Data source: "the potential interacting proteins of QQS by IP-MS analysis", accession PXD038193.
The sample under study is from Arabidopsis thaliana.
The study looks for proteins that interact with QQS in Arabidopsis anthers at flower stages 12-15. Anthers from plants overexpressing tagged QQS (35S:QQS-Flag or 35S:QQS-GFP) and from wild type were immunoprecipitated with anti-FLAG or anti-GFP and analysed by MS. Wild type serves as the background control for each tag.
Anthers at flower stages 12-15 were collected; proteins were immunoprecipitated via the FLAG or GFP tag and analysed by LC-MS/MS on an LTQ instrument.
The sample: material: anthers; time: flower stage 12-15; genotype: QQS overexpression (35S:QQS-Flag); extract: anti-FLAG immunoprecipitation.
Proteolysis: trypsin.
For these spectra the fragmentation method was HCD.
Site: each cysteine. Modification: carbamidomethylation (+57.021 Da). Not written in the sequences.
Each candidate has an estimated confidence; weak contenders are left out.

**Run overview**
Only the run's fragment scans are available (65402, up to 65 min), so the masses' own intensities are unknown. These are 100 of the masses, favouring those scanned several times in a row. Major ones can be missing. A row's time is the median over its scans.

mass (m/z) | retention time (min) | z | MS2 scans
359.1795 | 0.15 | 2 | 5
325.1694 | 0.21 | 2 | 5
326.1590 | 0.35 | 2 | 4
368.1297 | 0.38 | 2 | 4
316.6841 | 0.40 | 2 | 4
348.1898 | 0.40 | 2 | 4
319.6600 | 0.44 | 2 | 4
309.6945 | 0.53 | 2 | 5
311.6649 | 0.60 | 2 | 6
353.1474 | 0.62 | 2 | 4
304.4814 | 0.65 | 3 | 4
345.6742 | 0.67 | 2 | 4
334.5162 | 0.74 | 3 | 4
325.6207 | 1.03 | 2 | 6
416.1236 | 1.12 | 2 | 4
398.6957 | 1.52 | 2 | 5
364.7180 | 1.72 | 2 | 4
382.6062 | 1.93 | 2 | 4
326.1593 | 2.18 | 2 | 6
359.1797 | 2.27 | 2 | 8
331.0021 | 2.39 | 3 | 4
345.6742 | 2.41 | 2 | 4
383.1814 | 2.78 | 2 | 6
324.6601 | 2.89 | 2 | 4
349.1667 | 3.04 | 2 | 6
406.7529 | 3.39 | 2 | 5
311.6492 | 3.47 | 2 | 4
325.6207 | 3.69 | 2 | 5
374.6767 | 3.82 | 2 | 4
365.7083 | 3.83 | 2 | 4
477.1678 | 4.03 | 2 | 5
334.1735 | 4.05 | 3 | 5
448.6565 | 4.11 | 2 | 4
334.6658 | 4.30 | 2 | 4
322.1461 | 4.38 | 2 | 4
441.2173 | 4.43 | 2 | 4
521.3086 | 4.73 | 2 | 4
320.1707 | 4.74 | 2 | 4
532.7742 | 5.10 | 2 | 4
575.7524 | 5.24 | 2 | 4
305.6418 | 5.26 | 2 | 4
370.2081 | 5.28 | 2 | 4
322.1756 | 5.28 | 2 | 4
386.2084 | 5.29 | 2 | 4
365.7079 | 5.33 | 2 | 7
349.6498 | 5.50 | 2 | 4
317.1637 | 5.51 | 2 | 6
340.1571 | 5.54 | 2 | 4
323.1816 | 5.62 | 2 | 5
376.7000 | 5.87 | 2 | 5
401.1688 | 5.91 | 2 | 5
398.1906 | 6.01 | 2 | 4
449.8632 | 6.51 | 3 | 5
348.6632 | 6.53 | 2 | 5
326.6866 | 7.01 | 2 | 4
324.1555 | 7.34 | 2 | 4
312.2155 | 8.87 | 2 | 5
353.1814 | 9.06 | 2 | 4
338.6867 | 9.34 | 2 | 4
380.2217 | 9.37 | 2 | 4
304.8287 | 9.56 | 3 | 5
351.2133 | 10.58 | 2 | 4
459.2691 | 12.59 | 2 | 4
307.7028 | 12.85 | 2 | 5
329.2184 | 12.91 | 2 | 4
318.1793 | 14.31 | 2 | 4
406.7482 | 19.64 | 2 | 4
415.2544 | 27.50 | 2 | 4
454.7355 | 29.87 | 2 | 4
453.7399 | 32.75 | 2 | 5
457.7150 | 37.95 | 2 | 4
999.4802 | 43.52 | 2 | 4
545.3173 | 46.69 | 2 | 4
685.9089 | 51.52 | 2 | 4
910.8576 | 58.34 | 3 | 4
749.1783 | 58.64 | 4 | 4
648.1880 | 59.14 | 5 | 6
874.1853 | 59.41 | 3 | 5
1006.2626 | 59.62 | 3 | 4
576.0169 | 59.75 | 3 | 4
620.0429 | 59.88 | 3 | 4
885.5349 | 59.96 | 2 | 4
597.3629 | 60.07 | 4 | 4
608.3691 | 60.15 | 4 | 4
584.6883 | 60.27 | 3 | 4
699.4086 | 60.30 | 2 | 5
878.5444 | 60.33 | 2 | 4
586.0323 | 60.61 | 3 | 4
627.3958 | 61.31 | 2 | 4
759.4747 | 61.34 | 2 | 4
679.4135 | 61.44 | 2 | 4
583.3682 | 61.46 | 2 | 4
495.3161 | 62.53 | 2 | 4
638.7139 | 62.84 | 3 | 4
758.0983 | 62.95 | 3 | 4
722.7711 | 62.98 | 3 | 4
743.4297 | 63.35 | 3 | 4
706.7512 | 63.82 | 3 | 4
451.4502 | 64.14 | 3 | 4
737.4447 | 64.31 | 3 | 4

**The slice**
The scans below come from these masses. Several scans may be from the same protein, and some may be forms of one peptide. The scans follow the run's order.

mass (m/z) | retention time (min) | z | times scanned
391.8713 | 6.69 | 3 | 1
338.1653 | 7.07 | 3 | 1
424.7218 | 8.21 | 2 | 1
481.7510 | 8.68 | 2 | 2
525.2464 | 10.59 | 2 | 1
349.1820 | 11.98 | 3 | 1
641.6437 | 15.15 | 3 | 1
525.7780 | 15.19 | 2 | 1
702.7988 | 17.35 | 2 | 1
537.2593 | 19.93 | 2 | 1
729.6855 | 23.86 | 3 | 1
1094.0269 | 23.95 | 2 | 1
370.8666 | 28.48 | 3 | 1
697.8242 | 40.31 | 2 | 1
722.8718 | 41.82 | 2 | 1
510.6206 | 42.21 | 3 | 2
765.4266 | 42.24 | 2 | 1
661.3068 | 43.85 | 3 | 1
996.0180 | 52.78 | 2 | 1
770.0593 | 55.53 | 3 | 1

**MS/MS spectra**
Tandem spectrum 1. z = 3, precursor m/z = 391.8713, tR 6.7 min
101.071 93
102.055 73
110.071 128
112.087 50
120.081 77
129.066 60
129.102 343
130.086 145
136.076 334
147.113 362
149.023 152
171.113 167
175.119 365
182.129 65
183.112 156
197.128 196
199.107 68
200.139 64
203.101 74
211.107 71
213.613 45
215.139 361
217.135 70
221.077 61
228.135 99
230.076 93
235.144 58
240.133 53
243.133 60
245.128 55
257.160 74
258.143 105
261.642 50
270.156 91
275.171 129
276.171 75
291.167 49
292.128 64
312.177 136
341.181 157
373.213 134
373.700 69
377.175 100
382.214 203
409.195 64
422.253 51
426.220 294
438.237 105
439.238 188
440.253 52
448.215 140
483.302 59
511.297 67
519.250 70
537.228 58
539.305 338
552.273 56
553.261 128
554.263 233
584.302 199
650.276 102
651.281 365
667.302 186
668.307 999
Best hit: RPVSASQASDR (90%)
What each peak is: 101.071 is Imm-Q | 112.087 is Imm-R-NH3 | 175.119 is y1 | 377.175 is y3 | 422.253 is b4-H2O | 440.253 is b4 | 448.215 is y4 | 483.302 is a5 | 511.297 is b5

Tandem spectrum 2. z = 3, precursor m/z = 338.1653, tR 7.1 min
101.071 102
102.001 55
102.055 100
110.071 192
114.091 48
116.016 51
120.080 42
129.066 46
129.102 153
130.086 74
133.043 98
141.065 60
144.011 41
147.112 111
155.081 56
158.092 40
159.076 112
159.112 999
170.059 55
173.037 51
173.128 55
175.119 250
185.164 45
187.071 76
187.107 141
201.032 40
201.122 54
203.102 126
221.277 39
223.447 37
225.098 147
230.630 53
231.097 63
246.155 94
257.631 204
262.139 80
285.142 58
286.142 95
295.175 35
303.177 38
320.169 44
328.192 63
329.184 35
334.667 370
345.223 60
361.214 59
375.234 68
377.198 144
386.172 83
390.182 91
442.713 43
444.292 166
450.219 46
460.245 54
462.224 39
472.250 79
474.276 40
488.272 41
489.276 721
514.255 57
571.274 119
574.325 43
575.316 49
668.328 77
Best hit: GALSDHEQR (90%)
What each peak is: 101.071 is a2 | 102.055 is Imm-E | 110.071 is Imm-H | 129.066 is b2 | 158.092 is y1-NH3 | 175.119 is y1 | 285.142 is y4^2+ | 303.177 is y2 | 329.184 is b4 | 386.172 is y6^2+ | 442.713 is y7^2+
Further peaks fit a co-eluting peptide: CGEPGHMAR, charge 3, m/z 338.81; its peaks: 246.155 is y2 | 377.198 is y3 | 514.255 is y4 | 571.274 is y5 | 668.328 is y6

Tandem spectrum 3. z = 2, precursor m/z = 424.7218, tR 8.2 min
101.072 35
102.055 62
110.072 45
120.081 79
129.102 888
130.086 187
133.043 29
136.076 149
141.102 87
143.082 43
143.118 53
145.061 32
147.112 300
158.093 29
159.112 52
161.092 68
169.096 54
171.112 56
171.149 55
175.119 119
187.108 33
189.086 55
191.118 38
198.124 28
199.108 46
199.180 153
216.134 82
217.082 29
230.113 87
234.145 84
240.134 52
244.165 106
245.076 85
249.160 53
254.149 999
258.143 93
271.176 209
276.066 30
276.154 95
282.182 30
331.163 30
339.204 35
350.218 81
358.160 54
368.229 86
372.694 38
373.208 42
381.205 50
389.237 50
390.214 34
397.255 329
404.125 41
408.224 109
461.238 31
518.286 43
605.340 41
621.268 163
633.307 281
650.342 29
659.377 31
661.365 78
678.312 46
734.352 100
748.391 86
Best hit: SKDLEEK (95%)
What each peak is: 102.055 is Imm-E | 129.102 is y1-H2O | 130.086 is y1-NH3 | 147.112 is y1 | 198.124 is b2-H2O | 199.108 is b2-NH3 | 216.134 is b2 | 258.143 is y2-H2O | 276.154 is y2 | 331.163 is b3 | 372.694 is y6-NH3^2+ | 381.205 is y6^2+ | 518.286 is y4 | 633.307 is y5

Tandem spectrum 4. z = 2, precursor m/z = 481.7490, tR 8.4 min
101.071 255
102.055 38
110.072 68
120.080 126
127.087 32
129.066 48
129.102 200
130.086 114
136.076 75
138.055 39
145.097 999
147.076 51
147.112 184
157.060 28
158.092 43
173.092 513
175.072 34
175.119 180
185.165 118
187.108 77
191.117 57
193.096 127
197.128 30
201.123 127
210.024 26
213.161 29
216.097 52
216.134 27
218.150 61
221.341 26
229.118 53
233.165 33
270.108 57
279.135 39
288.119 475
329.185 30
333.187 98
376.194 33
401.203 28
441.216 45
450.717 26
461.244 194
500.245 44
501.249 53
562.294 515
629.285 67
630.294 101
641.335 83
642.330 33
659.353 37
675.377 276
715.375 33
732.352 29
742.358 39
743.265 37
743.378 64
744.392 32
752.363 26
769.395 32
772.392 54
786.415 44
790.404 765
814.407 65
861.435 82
Best hit: TADLTQSAR (99%)
What each peak is: 101.071 is Imm-Q | 145.097 is a2 | 158.092 is y1-NH3 | 173.092 is b2 | 175.119 is y1 | 201.123 is int DL-CO | 216.097 is int QS | 229.118 is int DL | 270.108 is b3-H2O | 288.119 is b3 | 329.185 is y6-H2O^2+ | 333.187 is y3 | 401.203 is b4 | 461.244 is y4 | 562.294 is y5 | 675.377 is y6 | 772.392 is y7-H2O | 790.404 is y7 | 861.435 is y8

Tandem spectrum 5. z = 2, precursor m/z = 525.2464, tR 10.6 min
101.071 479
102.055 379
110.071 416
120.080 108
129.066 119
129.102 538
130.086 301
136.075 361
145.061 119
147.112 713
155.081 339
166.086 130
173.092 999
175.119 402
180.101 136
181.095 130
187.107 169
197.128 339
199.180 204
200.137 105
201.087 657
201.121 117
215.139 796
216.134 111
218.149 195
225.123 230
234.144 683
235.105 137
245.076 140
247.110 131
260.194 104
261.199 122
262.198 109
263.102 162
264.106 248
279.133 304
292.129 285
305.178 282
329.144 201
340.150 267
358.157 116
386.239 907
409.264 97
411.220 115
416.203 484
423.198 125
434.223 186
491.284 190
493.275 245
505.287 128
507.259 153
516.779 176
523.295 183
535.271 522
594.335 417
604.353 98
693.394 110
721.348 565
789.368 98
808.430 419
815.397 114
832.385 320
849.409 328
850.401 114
Best hit: AEQWTESAK (99%)
What each peak is: 101.071 is Imm-Q | 102.055 is Imm-E | 129.102 is y1-H2O | 130.086 is y1-NH3 | 147.112 is y1 | 173.092 is a2 | 200.137 is y2-H2O | 201.087 is b2 | 201.121 is y2-NH3 | 218.149 is y2 | 305.178 is y3 | 329.144 is b3 | 416.203 is y7-H2O^2+ | 434.223 is y4 | 535.271 is y5 | 721.348 is y6 | 832.385 is y7-NH3 | 849.409 is y7
Further peaks fit a co-eluting peptide: ELDVAHPAAK, charge 2, m/z 525.79; its peaks: 358.157 is b3 | 386.239 is y4 | 523.295 is y5 | 594.335 is y6 | 808.430 is y8

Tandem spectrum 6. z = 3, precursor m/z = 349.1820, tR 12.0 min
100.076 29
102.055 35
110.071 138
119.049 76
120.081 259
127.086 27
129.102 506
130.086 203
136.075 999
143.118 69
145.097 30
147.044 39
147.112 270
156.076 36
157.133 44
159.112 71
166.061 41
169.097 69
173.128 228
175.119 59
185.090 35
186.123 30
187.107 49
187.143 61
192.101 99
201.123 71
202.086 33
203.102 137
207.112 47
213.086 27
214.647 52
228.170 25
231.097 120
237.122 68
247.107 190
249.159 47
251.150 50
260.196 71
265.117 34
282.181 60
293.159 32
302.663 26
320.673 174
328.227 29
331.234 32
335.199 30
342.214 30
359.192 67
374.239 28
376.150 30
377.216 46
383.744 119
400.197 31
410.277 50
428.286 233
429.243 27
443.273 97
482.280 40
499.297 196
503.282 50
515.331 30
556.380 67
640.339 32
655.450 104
Best hit: EYIHEGGLK (99%)
What each peak is: 102.055 is a1 | 110.071 is Imm-H | 129.102 is y1-H2O | 130.086 is y1-NH3 | 136.075 is Imm-Y | 147.112 is y1 | 159.112 is y3^2+ | 260.196 is y2 | 265.117 is a2 | 320.673 is y6^2+ | 374.239 is y4 | 377.216 is y7^2+ | 503.282 is y5 | 640.339 is y6

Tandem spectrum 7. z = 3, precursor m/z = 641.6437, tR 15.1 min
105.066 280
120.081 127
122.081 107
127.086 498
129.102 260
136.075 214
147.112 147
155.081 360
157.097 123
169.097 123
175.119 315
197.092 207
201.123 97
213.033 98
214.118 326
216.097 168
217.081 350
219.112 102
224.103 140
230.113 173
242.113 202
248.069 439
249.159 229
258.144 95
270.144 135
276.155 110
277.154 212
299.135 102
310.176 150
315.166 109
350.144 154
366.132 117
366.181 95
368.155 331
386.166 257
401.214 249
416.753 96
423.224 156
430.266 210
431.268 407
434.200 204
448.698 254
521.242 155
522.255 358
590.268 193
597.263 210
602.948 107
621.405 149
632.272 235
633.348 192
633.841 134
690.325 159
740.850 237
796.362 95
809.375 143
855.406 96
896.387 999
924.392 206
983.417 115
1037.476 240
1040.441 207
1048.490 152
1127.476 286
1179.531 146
Best hit: VNTQTSIMTEDSSKPER (99%)
What each peak is: 175.119 is y1 | 197.092 is b2-NH3 | 214.118 is b2 | 315.166 is b3 | 401.214 is y3 | 590.268 is y10^2+ | 690.325 is y12^2+ | 740.850 is y13^2+ | 796.362 is y14-NH3^2+ | 855.406 is y15^2+ | 1048.490 is y9 | 1179.531 is y10

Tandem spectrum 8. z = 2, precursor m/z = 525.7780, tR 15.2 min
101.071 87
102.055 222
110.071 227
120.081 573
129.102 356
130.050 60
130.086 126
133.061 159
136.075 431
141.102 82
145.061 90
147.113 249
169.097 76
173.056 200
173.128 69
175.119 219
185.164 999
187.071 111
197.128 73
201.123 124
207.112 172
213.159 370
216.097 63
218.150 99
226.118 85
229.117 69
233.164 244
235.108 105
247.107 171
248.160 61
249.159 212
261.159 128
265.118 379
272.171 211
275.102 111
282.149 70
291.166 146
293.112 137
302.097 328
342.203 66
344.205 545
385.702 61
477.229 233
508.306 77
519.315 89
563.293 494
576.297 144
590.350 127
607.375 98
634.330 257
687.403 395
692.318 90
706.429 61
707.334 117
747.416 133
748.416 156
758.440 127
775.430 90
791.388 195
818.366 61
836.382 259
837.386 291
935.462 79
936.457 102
Best hit: EYAPAGTLTK (99%)
What each peak is: 102.055 is a1 | 129.102 is y1-H2O | 130.086 is y1-NH3 | 136.075 is Imm-Y | 147.113 is y1 | 226.118 is int PAG | 248.160 is y2 | 265.118 is a2 | 275.102 is b2-H2O | 293.112 is b2 | 344.205 is y7^2+ | 519.315 is y5 | 590.350 is y6 | 687.403 is y7 | 758.440 is y8

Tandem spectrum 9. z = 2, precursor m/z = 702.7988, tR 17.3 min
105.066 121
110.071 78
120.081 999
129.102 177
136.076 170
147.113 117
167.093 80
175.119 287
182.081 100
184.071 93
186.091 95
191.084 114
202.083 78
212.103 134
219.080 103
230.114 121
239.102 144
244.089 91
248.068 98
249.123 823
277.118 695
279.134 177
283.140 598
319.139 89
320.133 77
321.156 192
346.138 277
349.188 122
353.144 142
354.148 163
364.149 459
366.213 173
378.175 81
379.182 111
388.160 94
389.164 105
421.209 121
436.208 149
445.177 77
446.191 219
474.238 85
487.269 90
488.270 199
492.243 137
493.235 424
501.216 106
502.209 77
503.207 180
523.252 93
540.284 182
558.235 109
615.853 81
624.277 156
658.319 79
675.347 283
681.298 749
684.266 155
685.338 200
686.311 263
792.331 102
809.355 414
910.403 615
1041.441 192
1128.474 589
Best hit: FESMTQGMGSSSR (99%)
What each peak is: 120.081 is Imm-F | 175.119 is y1 | 191.084 is int SM-CO | 212.103 is int TQ-H2O | 219.080 is int SM | 230.114 is int TQ | 249.123 is a2 | 277.118 is b2 | 346.138 is b3-H2O | 364.149 is b3 | 493.235 is y5 | 624.277 is y6 | 681.298 is y7 | 792.331 is y8-NH3 | 809.355 is y8 | 910.403 is y9 | 1041.441 is y10 | 1128.474 is y11

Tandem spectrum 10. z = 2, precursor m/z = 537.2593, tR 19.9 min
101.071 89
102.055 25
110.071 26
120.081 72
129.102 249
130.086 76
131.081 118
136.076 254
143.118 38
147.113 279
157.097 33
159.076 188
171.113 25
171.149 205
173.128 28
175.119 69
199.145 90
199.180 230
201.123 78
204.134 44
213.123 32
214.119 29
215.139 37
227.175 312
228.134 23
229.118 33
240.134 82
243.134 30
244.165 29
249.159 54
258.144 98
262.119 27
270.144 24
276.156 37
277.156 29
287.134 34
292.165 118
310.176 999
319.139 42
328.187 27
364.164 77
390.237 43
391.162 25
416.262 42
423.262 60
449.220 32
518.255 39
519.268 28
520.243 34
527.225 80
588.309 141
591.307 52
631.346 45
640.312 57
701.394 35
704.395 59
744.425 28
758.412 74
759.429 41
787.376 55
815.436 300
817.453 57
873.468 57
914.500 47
Best hit: TGQFLYCGK (99%)
What each peak is: 101.071 is Imm-Q | 120.081 is Imm-F | 129.102 is y1-H2O | 130.086 is y1-NH3 | 131.081 is a2 | 136.076 is Imm-Y | 147.113 is y1 | 159.076 is b2 | 204.134 is y2 | 287.134 is b3 | 364.164 is y3 | 527.225 is y4 | 640.312 is y5 | 787.376 is y6

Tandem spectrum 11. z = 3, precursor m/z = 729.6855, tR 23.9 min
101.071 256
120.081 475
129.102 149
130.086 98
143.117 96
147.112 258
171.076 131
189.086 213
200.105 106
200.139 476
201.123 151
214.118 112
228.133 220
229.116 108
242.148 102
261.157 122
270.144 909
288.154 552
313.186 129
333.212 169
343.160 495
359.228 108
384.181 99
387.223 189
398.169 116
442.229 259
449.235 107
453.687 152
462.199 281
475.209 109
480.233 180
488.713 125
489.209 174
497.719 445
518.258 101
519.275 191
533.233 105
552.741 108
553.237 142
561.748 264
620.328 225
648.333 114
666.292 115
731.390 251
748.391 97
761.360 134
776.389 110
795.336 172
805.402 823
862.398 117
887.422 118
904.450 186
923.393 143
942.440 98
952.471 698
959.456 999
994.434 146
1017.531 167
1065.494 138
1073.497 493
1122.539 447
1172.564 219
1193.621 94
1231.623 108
Best hit: SAQHNQEQAAGLFGQTGESVK (99%)
What each peak is: 101.071 is Imm-Q | 120.081 is Imm-F | 129.102 is y1-H2O | 130.086 is y1-NH3 | 147.112 is y1 | 242.148 is int AGL | 313.186 is int AAGL | 333.212 is y3 | 398.169 is b7^2+ | 453.687 is b8-NH3^2+ | 462.199 is b8^2+ | 488.713 is b9-H2O^2+ | 489.209 is b9-NH3^2+ | 497.719 is b9^2+ | 519.275 is y5 | 533.233 is b10^2+ | 552.741 is b11-H2O^2+ | 553.237 is b11-NH3^2+ | 561.748 is b11^2+ | 620.328 is y6 | 666.292 is b6 | 748.391 is y7 | 795.336 is b7 | 805.402 is y8 | 923.393 is b8 | 942.440 is y18-NH3^2+ | 952.471 is y9 | 994.434 is b9 | 1193.621 is y12

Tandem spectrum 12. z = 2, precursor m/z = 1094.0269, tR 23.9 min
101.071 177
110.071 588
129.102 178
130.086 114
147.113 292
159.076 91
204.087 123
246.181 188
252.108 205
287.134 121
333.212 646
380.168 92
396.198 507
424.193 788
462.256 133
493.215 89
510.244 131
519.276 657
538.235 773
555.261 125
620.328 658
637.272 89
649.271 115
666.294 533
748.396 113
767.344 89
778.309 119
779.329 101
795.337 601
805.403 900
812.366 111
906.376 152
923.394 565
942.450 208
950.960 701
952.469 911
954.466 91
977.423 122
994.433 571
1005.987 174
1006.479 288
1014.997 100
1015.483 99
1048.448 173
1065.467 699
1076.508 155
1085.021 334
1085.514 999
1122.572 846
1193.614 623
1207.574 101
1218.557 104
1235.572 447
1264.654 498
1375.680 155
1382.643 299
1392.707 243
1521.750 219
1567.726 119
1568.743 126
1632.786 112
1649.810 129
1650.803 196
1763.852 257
Same neutral mass as scan 11, in a different charge state and at about the same time. The peaks in common include that scan's b9, y1, y3, y5, y6, y8, y9 and y12.
Best hit: SAQHNQEQAAGLFGQTGESVK (99%)
What each peak is: 101.071 is Imm-Q | 110.071 is Imm-H | 129.102 is y1-H2O | 130.086 is y1-NH3 | 147.113 is y1 | 159.076 is b2 | 246.181 is y2 | 252.108 is int HN | 287.134 is b3 | 333.212 is y3 | 380.168 is int QHN | 396.198 is a4 | 424.193 is b4 | 462.256 is y4 | 510.244 is a5 | 519.276 is y5 | 538.235 is b5 | 620.328 is y6 | 649.271 is b6-NH3 | 666.294 is b6 | 767.344 is a7 | 778.309 is b7-NH3 | 795.337 is b7 | 805.403 is y8 | 906.376 is b8-NH3 | 923.394 is b8 | 942.450 is y18-NH3^2+ | 950.960 is y18^2+ | 952.469 is y9 | 994.433 is b9 | 1005.987 is y19-H2O^2+ | 1006.479 is y19-NH3^2+ | 1014.997 is y19^2+ | 1048.448 is b10-NH3 | 1065.467 is b10 | 1085.021 is precursor-H2O^2+ | 1085.514 is precursor-NH3^2+ | 1122.572 is y11 | 1193.614 is y12 | 1207.574 is a12 | 1218.557 is b12-NH3 | 1235.572 is b12 | 1264.654 is y13 | 1375.680 is y14-NH3 | 1382.643 is b13 | 1392.707 is y14 | 1521.750 is y15 | 1567.726 is b15 | 1632.786 is y16-NH3 | 1649.810 is y16 | 1650.803 is y16 iso1 | 1763.852 is y17

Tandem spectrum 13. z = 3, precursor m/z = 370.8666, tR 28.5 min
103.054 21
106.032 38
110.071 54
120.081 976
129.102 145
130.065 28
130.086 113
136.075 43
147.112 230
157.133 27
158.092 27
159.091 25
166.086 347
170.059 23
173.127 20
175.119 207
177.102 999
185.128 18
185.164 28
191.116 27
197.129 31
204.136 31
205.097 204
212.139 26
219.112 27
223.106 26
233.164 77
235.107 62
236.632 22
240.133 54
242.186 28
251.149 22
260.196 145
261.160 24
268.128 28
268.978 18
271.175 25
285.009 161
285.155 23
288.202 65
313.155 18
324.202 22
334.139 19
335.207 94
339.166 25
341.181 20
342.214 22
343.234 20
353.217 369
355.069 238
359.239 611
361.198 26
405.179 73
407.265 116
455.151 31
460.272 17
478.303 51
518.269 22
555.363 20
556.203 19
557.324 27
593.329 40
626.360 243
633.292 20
Best hit: KM(+15.99)ELDAFLK (99%)
What each peak is: 120.081 is Imm-F | 129.102 is y1-H2O | 130.086 is y1-NH3 | 147.112 is y1 | 204.136 is y3^2+ | 212.139 is b2-CH4SO | 242.186 is y2-H2O | 260.196 is y2 | 334.139 is int DAF | 341.181 is b3-CH4SO | 405.179 is b3 | 407.265 is y3 | 478.303 is y4 | 518.269 is b4 | 593.329 is y5 | 633.292 is b5

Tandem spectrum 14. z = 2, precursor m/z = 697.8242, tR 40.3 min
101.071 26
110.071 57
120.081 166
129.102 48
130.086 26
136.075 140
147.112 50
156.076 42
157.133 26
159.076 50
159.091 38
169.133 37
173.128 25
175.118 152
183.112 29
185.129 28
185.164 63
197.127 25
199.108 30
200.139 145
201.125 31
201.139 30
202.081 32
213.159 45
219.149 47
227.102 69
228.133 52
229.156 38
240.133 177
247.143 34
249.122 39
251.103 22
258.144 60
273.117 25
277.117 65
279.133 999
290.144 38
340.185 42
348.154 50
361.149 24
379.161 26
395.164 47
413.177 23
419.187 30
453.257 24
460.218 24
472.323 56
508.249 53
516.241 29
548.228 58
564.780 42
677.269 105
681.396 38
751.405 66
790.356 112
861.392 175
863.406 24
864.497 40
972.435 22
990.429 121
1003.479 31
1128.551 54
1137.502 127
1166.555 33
Best hit: ASVFEAIEEEDR (99%)
What each peak is: 120.081 is Imm-F | 159.076 is b2 | 175.118 is y1 | 240.133 is b3-H2O | 258.144 is b3 | 273.117 is y2-NH3 | 290.144 is y2 | 348.154 is int FEA | 419.187 is y3 | 516.241 is b5-H2O | 548.228 is y4 | 677.269 is y5 | 790.356 is y6 | 861.392 is y7 | 990.429 is y8 | 1137.502 is y9

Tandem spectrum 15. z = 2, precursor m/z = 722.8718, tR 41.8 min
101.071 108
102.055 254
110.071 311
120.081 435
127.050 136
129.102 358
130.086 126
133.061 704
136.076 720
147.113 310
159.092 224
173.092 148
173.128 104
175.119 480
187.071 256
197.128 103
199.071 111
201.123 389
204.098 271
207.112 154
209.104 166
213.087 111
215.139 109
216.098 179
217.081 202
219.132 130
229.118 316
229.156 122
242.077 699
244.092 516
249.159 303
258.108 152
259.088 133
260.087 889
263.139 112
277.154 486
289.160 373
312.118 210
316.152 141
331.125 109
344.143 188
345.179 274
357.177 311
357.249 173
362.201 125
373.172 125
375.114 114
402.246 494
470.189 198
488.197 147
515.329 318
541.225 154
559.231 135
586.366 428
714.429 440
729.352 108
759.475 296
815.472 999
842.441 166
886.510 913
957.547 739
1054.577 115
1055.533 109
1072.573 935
Best hit: GSDLDAATQALLNR (99%)
What each peak is: 101.071 is Imm-Q | 127.050 is b2-H2O | 173.092 is int AT | 175.119 is y1 | 187.071 is int DA | 201.123 is int DL-CO | 229.118 is int DL | 242.077 is b3-H2O | 258.108 is int DAA | 260.087 is b3 | 289.160 is y2 | 316.152 is int SDL | 344.143 is int DLD | 345.179 is a4 | 373.172 is b4 | 402.246 is y3 | 470.189 is b5-H2O | 488.197 is b5 | 515.329 is y4 | 541.225 is b6-H2O | 559.231 is b6 | 586.366 is y5 | 714.429 is y6 | 815.472 is y7 | 886.510 is y8 | 957.547 is y9 | 1072.573 is y10

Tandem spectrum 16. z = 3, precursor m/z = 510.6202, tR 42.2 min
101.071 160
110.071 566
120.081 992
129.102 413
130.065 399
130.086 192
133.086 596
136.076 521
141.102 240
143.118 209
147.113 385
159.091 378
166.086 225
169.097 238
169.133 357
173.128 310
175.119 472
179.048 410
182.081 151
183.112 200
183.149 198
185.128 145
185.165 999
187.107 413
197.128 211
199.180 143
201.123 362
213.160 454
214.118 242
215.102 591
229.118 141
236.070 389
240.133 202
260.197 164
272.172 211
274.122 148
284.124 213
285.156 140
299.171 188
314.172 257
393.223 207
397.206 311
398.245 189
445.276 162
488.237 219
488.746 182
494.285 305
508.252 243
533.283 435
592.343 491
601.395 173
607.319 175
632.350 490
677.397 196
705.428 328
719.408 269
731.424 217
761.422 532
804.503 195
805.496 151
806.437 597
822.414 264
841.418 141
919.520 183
Best hit: VNALVNTSVVFNPR (99%)
What each peak is: 120.081 is Imm-F | 175.119 is y1 | 214.118 is b2 | 272.172 is y2 | 285.156 is b3 | 398.245 is b4 | 533.283 is y4 | 632.350 is y5 | 731.424 is y6

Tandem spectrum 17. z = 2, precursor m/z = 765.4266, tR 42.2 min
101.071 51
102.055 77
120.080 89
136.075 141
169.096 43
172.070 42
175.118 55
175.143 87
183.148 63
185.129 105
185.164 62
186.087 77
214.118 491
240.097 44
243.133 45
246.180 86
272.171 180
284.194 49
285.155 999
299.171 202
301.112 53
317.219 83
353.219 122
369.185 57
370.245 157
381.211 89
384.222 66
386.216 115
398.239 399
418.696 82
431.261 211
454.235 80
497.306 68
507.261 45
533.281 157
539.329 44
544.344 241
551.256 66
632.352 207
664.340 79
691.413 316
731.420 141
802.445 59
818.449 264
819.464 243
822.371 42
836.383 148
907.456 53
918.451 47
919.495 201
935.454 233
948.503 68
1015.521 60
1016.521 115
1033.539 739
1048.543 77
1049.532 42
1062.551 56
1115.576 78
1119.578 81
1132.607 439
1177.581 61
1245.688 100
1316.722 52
Same neutral mass as scan 16, at another charge and at about the same time. Shared peaks include scan 16's b2, b3, b4, y1, y2, y4, y5 and y6.
Best hit: VNALVNTSVVFNPR (99%)
What each peak is: 120.080 is Imm-F | 175.118 is y1 | 185.129 is int AL | 186.087 is int NA | 214.118 is b2 | 272.171 is y2 | 284.194 is int ALV | 285.155 is b3 | 299.171 is int NAL | 369.185 is y3-NH3 | 370.245 is a4 | 381.211 is b4-NH3 | 386.216 is y3 | 398.239 is b4 | 497.306 is b5 | 533.281 is y4 | 632.352 is y5 | 731.420 is y6 | 818.449 is y7 | 919.495 is y8 | 1015.521 is y9-H2O | 1016.521 is y9-NH3 | 1033.539 is y9 | 1115.576 is y10-NH3 | 1132.607 is y10 | 1245.688 is y11 | 1316.722 is y12

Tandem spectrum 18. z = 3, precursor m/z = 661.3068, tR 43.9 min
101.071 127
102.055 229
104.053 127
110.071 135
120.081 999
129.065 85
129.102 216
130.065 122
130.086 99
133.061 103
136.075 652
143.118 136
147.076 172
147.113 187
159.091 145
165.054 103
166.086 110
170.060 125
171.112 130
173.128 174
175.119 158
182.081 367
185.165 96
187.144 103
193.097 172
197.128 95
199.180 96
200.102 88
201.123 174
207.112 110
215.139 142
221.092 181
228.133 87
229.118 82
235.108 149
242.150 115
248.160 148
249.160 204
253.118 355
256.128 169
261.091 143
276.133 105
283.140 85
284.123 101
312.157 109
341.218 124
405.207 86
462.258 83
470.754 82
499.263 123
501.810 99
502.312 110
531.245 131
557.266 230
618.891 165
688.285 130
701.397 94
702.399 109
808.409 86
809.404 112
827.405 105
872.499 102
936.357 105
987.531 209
Best hit: FQEPGEIEEDFAQVDTK (90%)
What each peak is: 101.071 is Imm-Q | 102.055 is Imm-E | 120.081 is Imm-F | 129.102 is y1-H2O | 130.086 is y1-NH3 | 147.113 is y1 | 248.160 is y2 | 276.133 is b2 | 462.258 is y4 | 688.285 is b6 | 808.409 is y7

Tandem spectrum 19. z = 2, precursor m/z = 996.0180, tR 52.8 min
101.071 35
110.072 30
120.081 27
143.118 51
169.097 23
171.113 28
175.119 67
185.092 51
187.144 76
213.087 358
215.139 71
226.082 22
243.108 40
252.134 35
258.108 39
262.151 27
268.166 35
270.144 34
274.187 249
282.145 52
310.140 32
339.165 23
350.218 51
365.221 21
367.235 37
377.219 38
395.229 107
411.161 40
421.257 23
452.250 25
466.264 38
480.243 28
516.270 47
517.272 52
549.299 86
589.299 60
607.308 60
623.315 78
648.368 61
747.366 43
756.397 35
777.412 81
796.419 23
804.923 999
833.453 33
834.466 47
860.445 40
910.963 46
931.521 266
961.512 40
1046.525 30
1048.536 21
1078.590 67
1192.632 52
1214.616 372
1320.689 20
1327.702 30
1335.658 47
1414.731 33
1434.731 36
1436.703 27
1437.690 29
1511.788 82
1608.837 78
Best hit: GLPDPPSLPAWLTEQDVR (99%)
What each peak is: 101.071 is Imm-Q | 143.118 is a2 | 169.097 is int PA | 171.113 is b2 | 175.119 is y1 | 185.092 is int PS | 187.144 is int LT-CO | 213.087 is int PD | 215.139 is int LT | 258.108 is int EQ | 268.166 is b3 | 274.187 is y2 | 282.145 is int PPS | 310.140 is int PDP | 395.229 is int PPSL | 452.250 is a5 | 466.264 is int PSLPA | 480.243 is b5 | 517.272 is y4 | 607.308 is int PDPPSL | 747.366 is y6 | 756.397 is y13^2+ | 777.412 is b8 | 804.923 is y14^2+ | 860.445 is y7 | 910.963 is y16^2+ | 1046.525 is y8 | 1214.616 is y10 | 1327.702 is y11 | 1414.731 is y12 | 1511.788 is y13 | 1608.837 is y14
Further peaks fit a co-eluting peptide: IVHASDPLQSMQEINQNFPSVVSSLSR, charge 3, m/z 995.17; its peaks: 262.151 is y2 | 350.218 is b3 | 421.257 is b4 | 549.299 is y5 | 623.315 is b6 | 648.368 is y6 | 833.453 is b8 | 834.466 is y8 | 931.521 is y9 | 961.512 is b9 | 1048.536 is b10 | 1078.590 is y10 | 1192.632 is y11 | 1320.689 is y12 | 1434.731 is y13

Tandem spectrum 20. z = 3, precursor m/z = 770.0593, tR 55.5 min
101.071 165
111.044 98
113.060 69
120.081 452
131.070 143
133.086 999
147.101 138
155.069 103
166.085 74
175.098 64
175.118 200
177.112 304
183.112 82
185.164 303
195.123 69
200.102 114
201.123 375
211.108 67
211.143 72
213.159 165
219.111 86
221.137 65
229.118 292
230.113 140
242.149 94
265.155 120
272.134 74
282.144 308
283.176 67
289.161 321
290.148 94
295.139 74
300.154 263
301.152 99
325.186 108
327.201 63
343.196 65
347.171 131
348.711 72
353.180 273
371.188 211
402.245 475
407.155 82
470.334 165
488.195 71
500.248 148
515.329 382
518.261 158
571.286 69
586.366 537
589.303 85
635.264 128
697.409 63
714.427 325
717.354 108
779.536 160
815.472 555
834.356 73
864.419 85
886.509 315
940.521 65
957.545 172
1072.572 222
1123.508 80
Compared with scan 15, the neutral mass is about 863.43 Da heavier. Shared peaks include scan 15's y3, y4, y5, y6, y7, y8, y9 and y10. Moved by the same mass: that scan's b3 to 1123.508 (b11 here).
Best hit: EVAAFAQFGSDLDAATQALLNR (99%)
What each peak is: 101.071 is Imm-Q | 120.081 is Imm-F | 175.118 is y1 | 200.102 is int AQ | 201.123 is a2 | 211.108 is b2-H2O | 219.111 is int AF | 229.118 is b2 | 230.113 is int TQ | 242.149 is int VAA | 272.134 is y2-NH3 | 282.144 is b3-H2O | 289.161 is y2 | 290.148 is int AAF | 300.154 is b3 | 301.152 is int ATQ | 343.196 is a4 | 347.171 is int FAQ | 353.180 is b4-H2O | 371.188 is b4 | 402.245 is y3 | 407.155 is int FGSD | 500.248 is b5-H2O | 515.329 is y4 | 518.261 is b5 | 571.286 is b6-H2O | 586.366 is y5 | 589.303 is b6 | 714.427 is y6 | 717.354 is b7 | 815.472 is y7 | 864.419 is b8 | 886.509 is y8 | 940.521 is y9-NH3 | 957.545 is y9 | 1072.572 is y10 | 1123.508 is b11

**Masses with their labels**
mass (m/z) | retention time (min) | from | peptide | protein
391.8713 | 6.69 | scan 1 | RPVSASQASDR | TON1A
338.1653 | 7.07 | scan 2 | GALSDHEQR | ATPA
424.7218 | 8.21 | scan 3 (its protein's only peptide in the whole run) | SKDLEEK | PICBP (rests on one peptide)
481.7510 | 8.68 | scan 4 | TADLTQSAR | UNE15 (A0A384KL48)
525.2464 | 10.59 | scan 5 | AEQWTESAK | UNE15 (A0A384KL48)
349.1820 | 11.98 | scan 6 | EYIHEGGLK | soluble epoxide hydrolase (A0A178V3C7)
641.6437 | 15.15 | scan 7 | VNTQTSIMTEDSSKPER | BGAL7
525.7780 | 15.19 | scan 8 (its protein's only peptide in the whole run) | EYAPAGTLTK | LIP1 (rests on one peptide)
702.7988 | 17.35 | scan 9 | FESMTQGMGSSSR | TON1A
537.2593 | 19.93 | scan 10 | TGQFLYCGK | RPL8C (or a close relative)
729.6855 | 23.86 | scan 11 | SAQHNQEQAAGLFGQTGESVK | UNE15 (A0A384KL48)
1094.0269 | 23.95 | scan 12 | SAQHNQEQAAGLFGQTGESVK | UNE15 (A0A384KL48)
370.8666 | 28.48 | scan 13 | KM(+15.99)ELDAFLK | ATPA
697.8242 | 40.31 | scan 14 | ASVFEAIEEEDR | TON1A (or a close relative)
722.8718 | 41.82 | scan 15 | GSDLDAATQALLNR | ATPA
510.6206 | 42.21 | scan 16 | VNALVNTSVVFNPR | soluble epoxide hydrolase (A0A178V3C7)
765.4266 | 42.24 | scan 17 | VNALVNTSVVFNPR | soluble epoxide hydrolase (A0A178V3C7)
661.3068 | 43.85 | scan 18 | FQEPGEIEEDFAQVDTK | soluble epoxide hydrolase (A0A178V3C7)
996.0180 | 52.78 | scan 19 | GLPDPPSLPAWLTEQDVR | soluble epoxide hydrolase (A0A178V3C7)
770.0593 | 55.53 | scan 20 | EVAAFAQFGSDLDAATQALLNR | ATPA

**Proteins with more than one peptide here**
- Scans 1, 9 and 14: 3 peptides of Protein TONNEAU 1a (TON1A, Q9FQ25). These scans cover residues 34-45, 143-155 and 186-196 of its 260 residues. 1 of the peptides could also come from a close relative.
- Scans 2, 13, 15 and 20: 4 peptides of ATP synthase subunit alpha, mitochondrial (ATPA, P92549). These scans cover residues 121-129, 402-423 and 492-500 of its 507 residues.
- Scans 4, 5, 11 and 12: 3 peptides of UNE15 (AXX17_At4g15410, A0A384KL48). These scans cover residues 19-27, 37-45 and 69-89 of its 109 residues.
- Scans 6, 16, 17, 18 and 19: 4 peptides of soluble epoxide hydrolase (At4g02340, A0A178V3C7). These scans cover residues 118-131, 154-170, 195-212 and 270-278 of its 324 residues.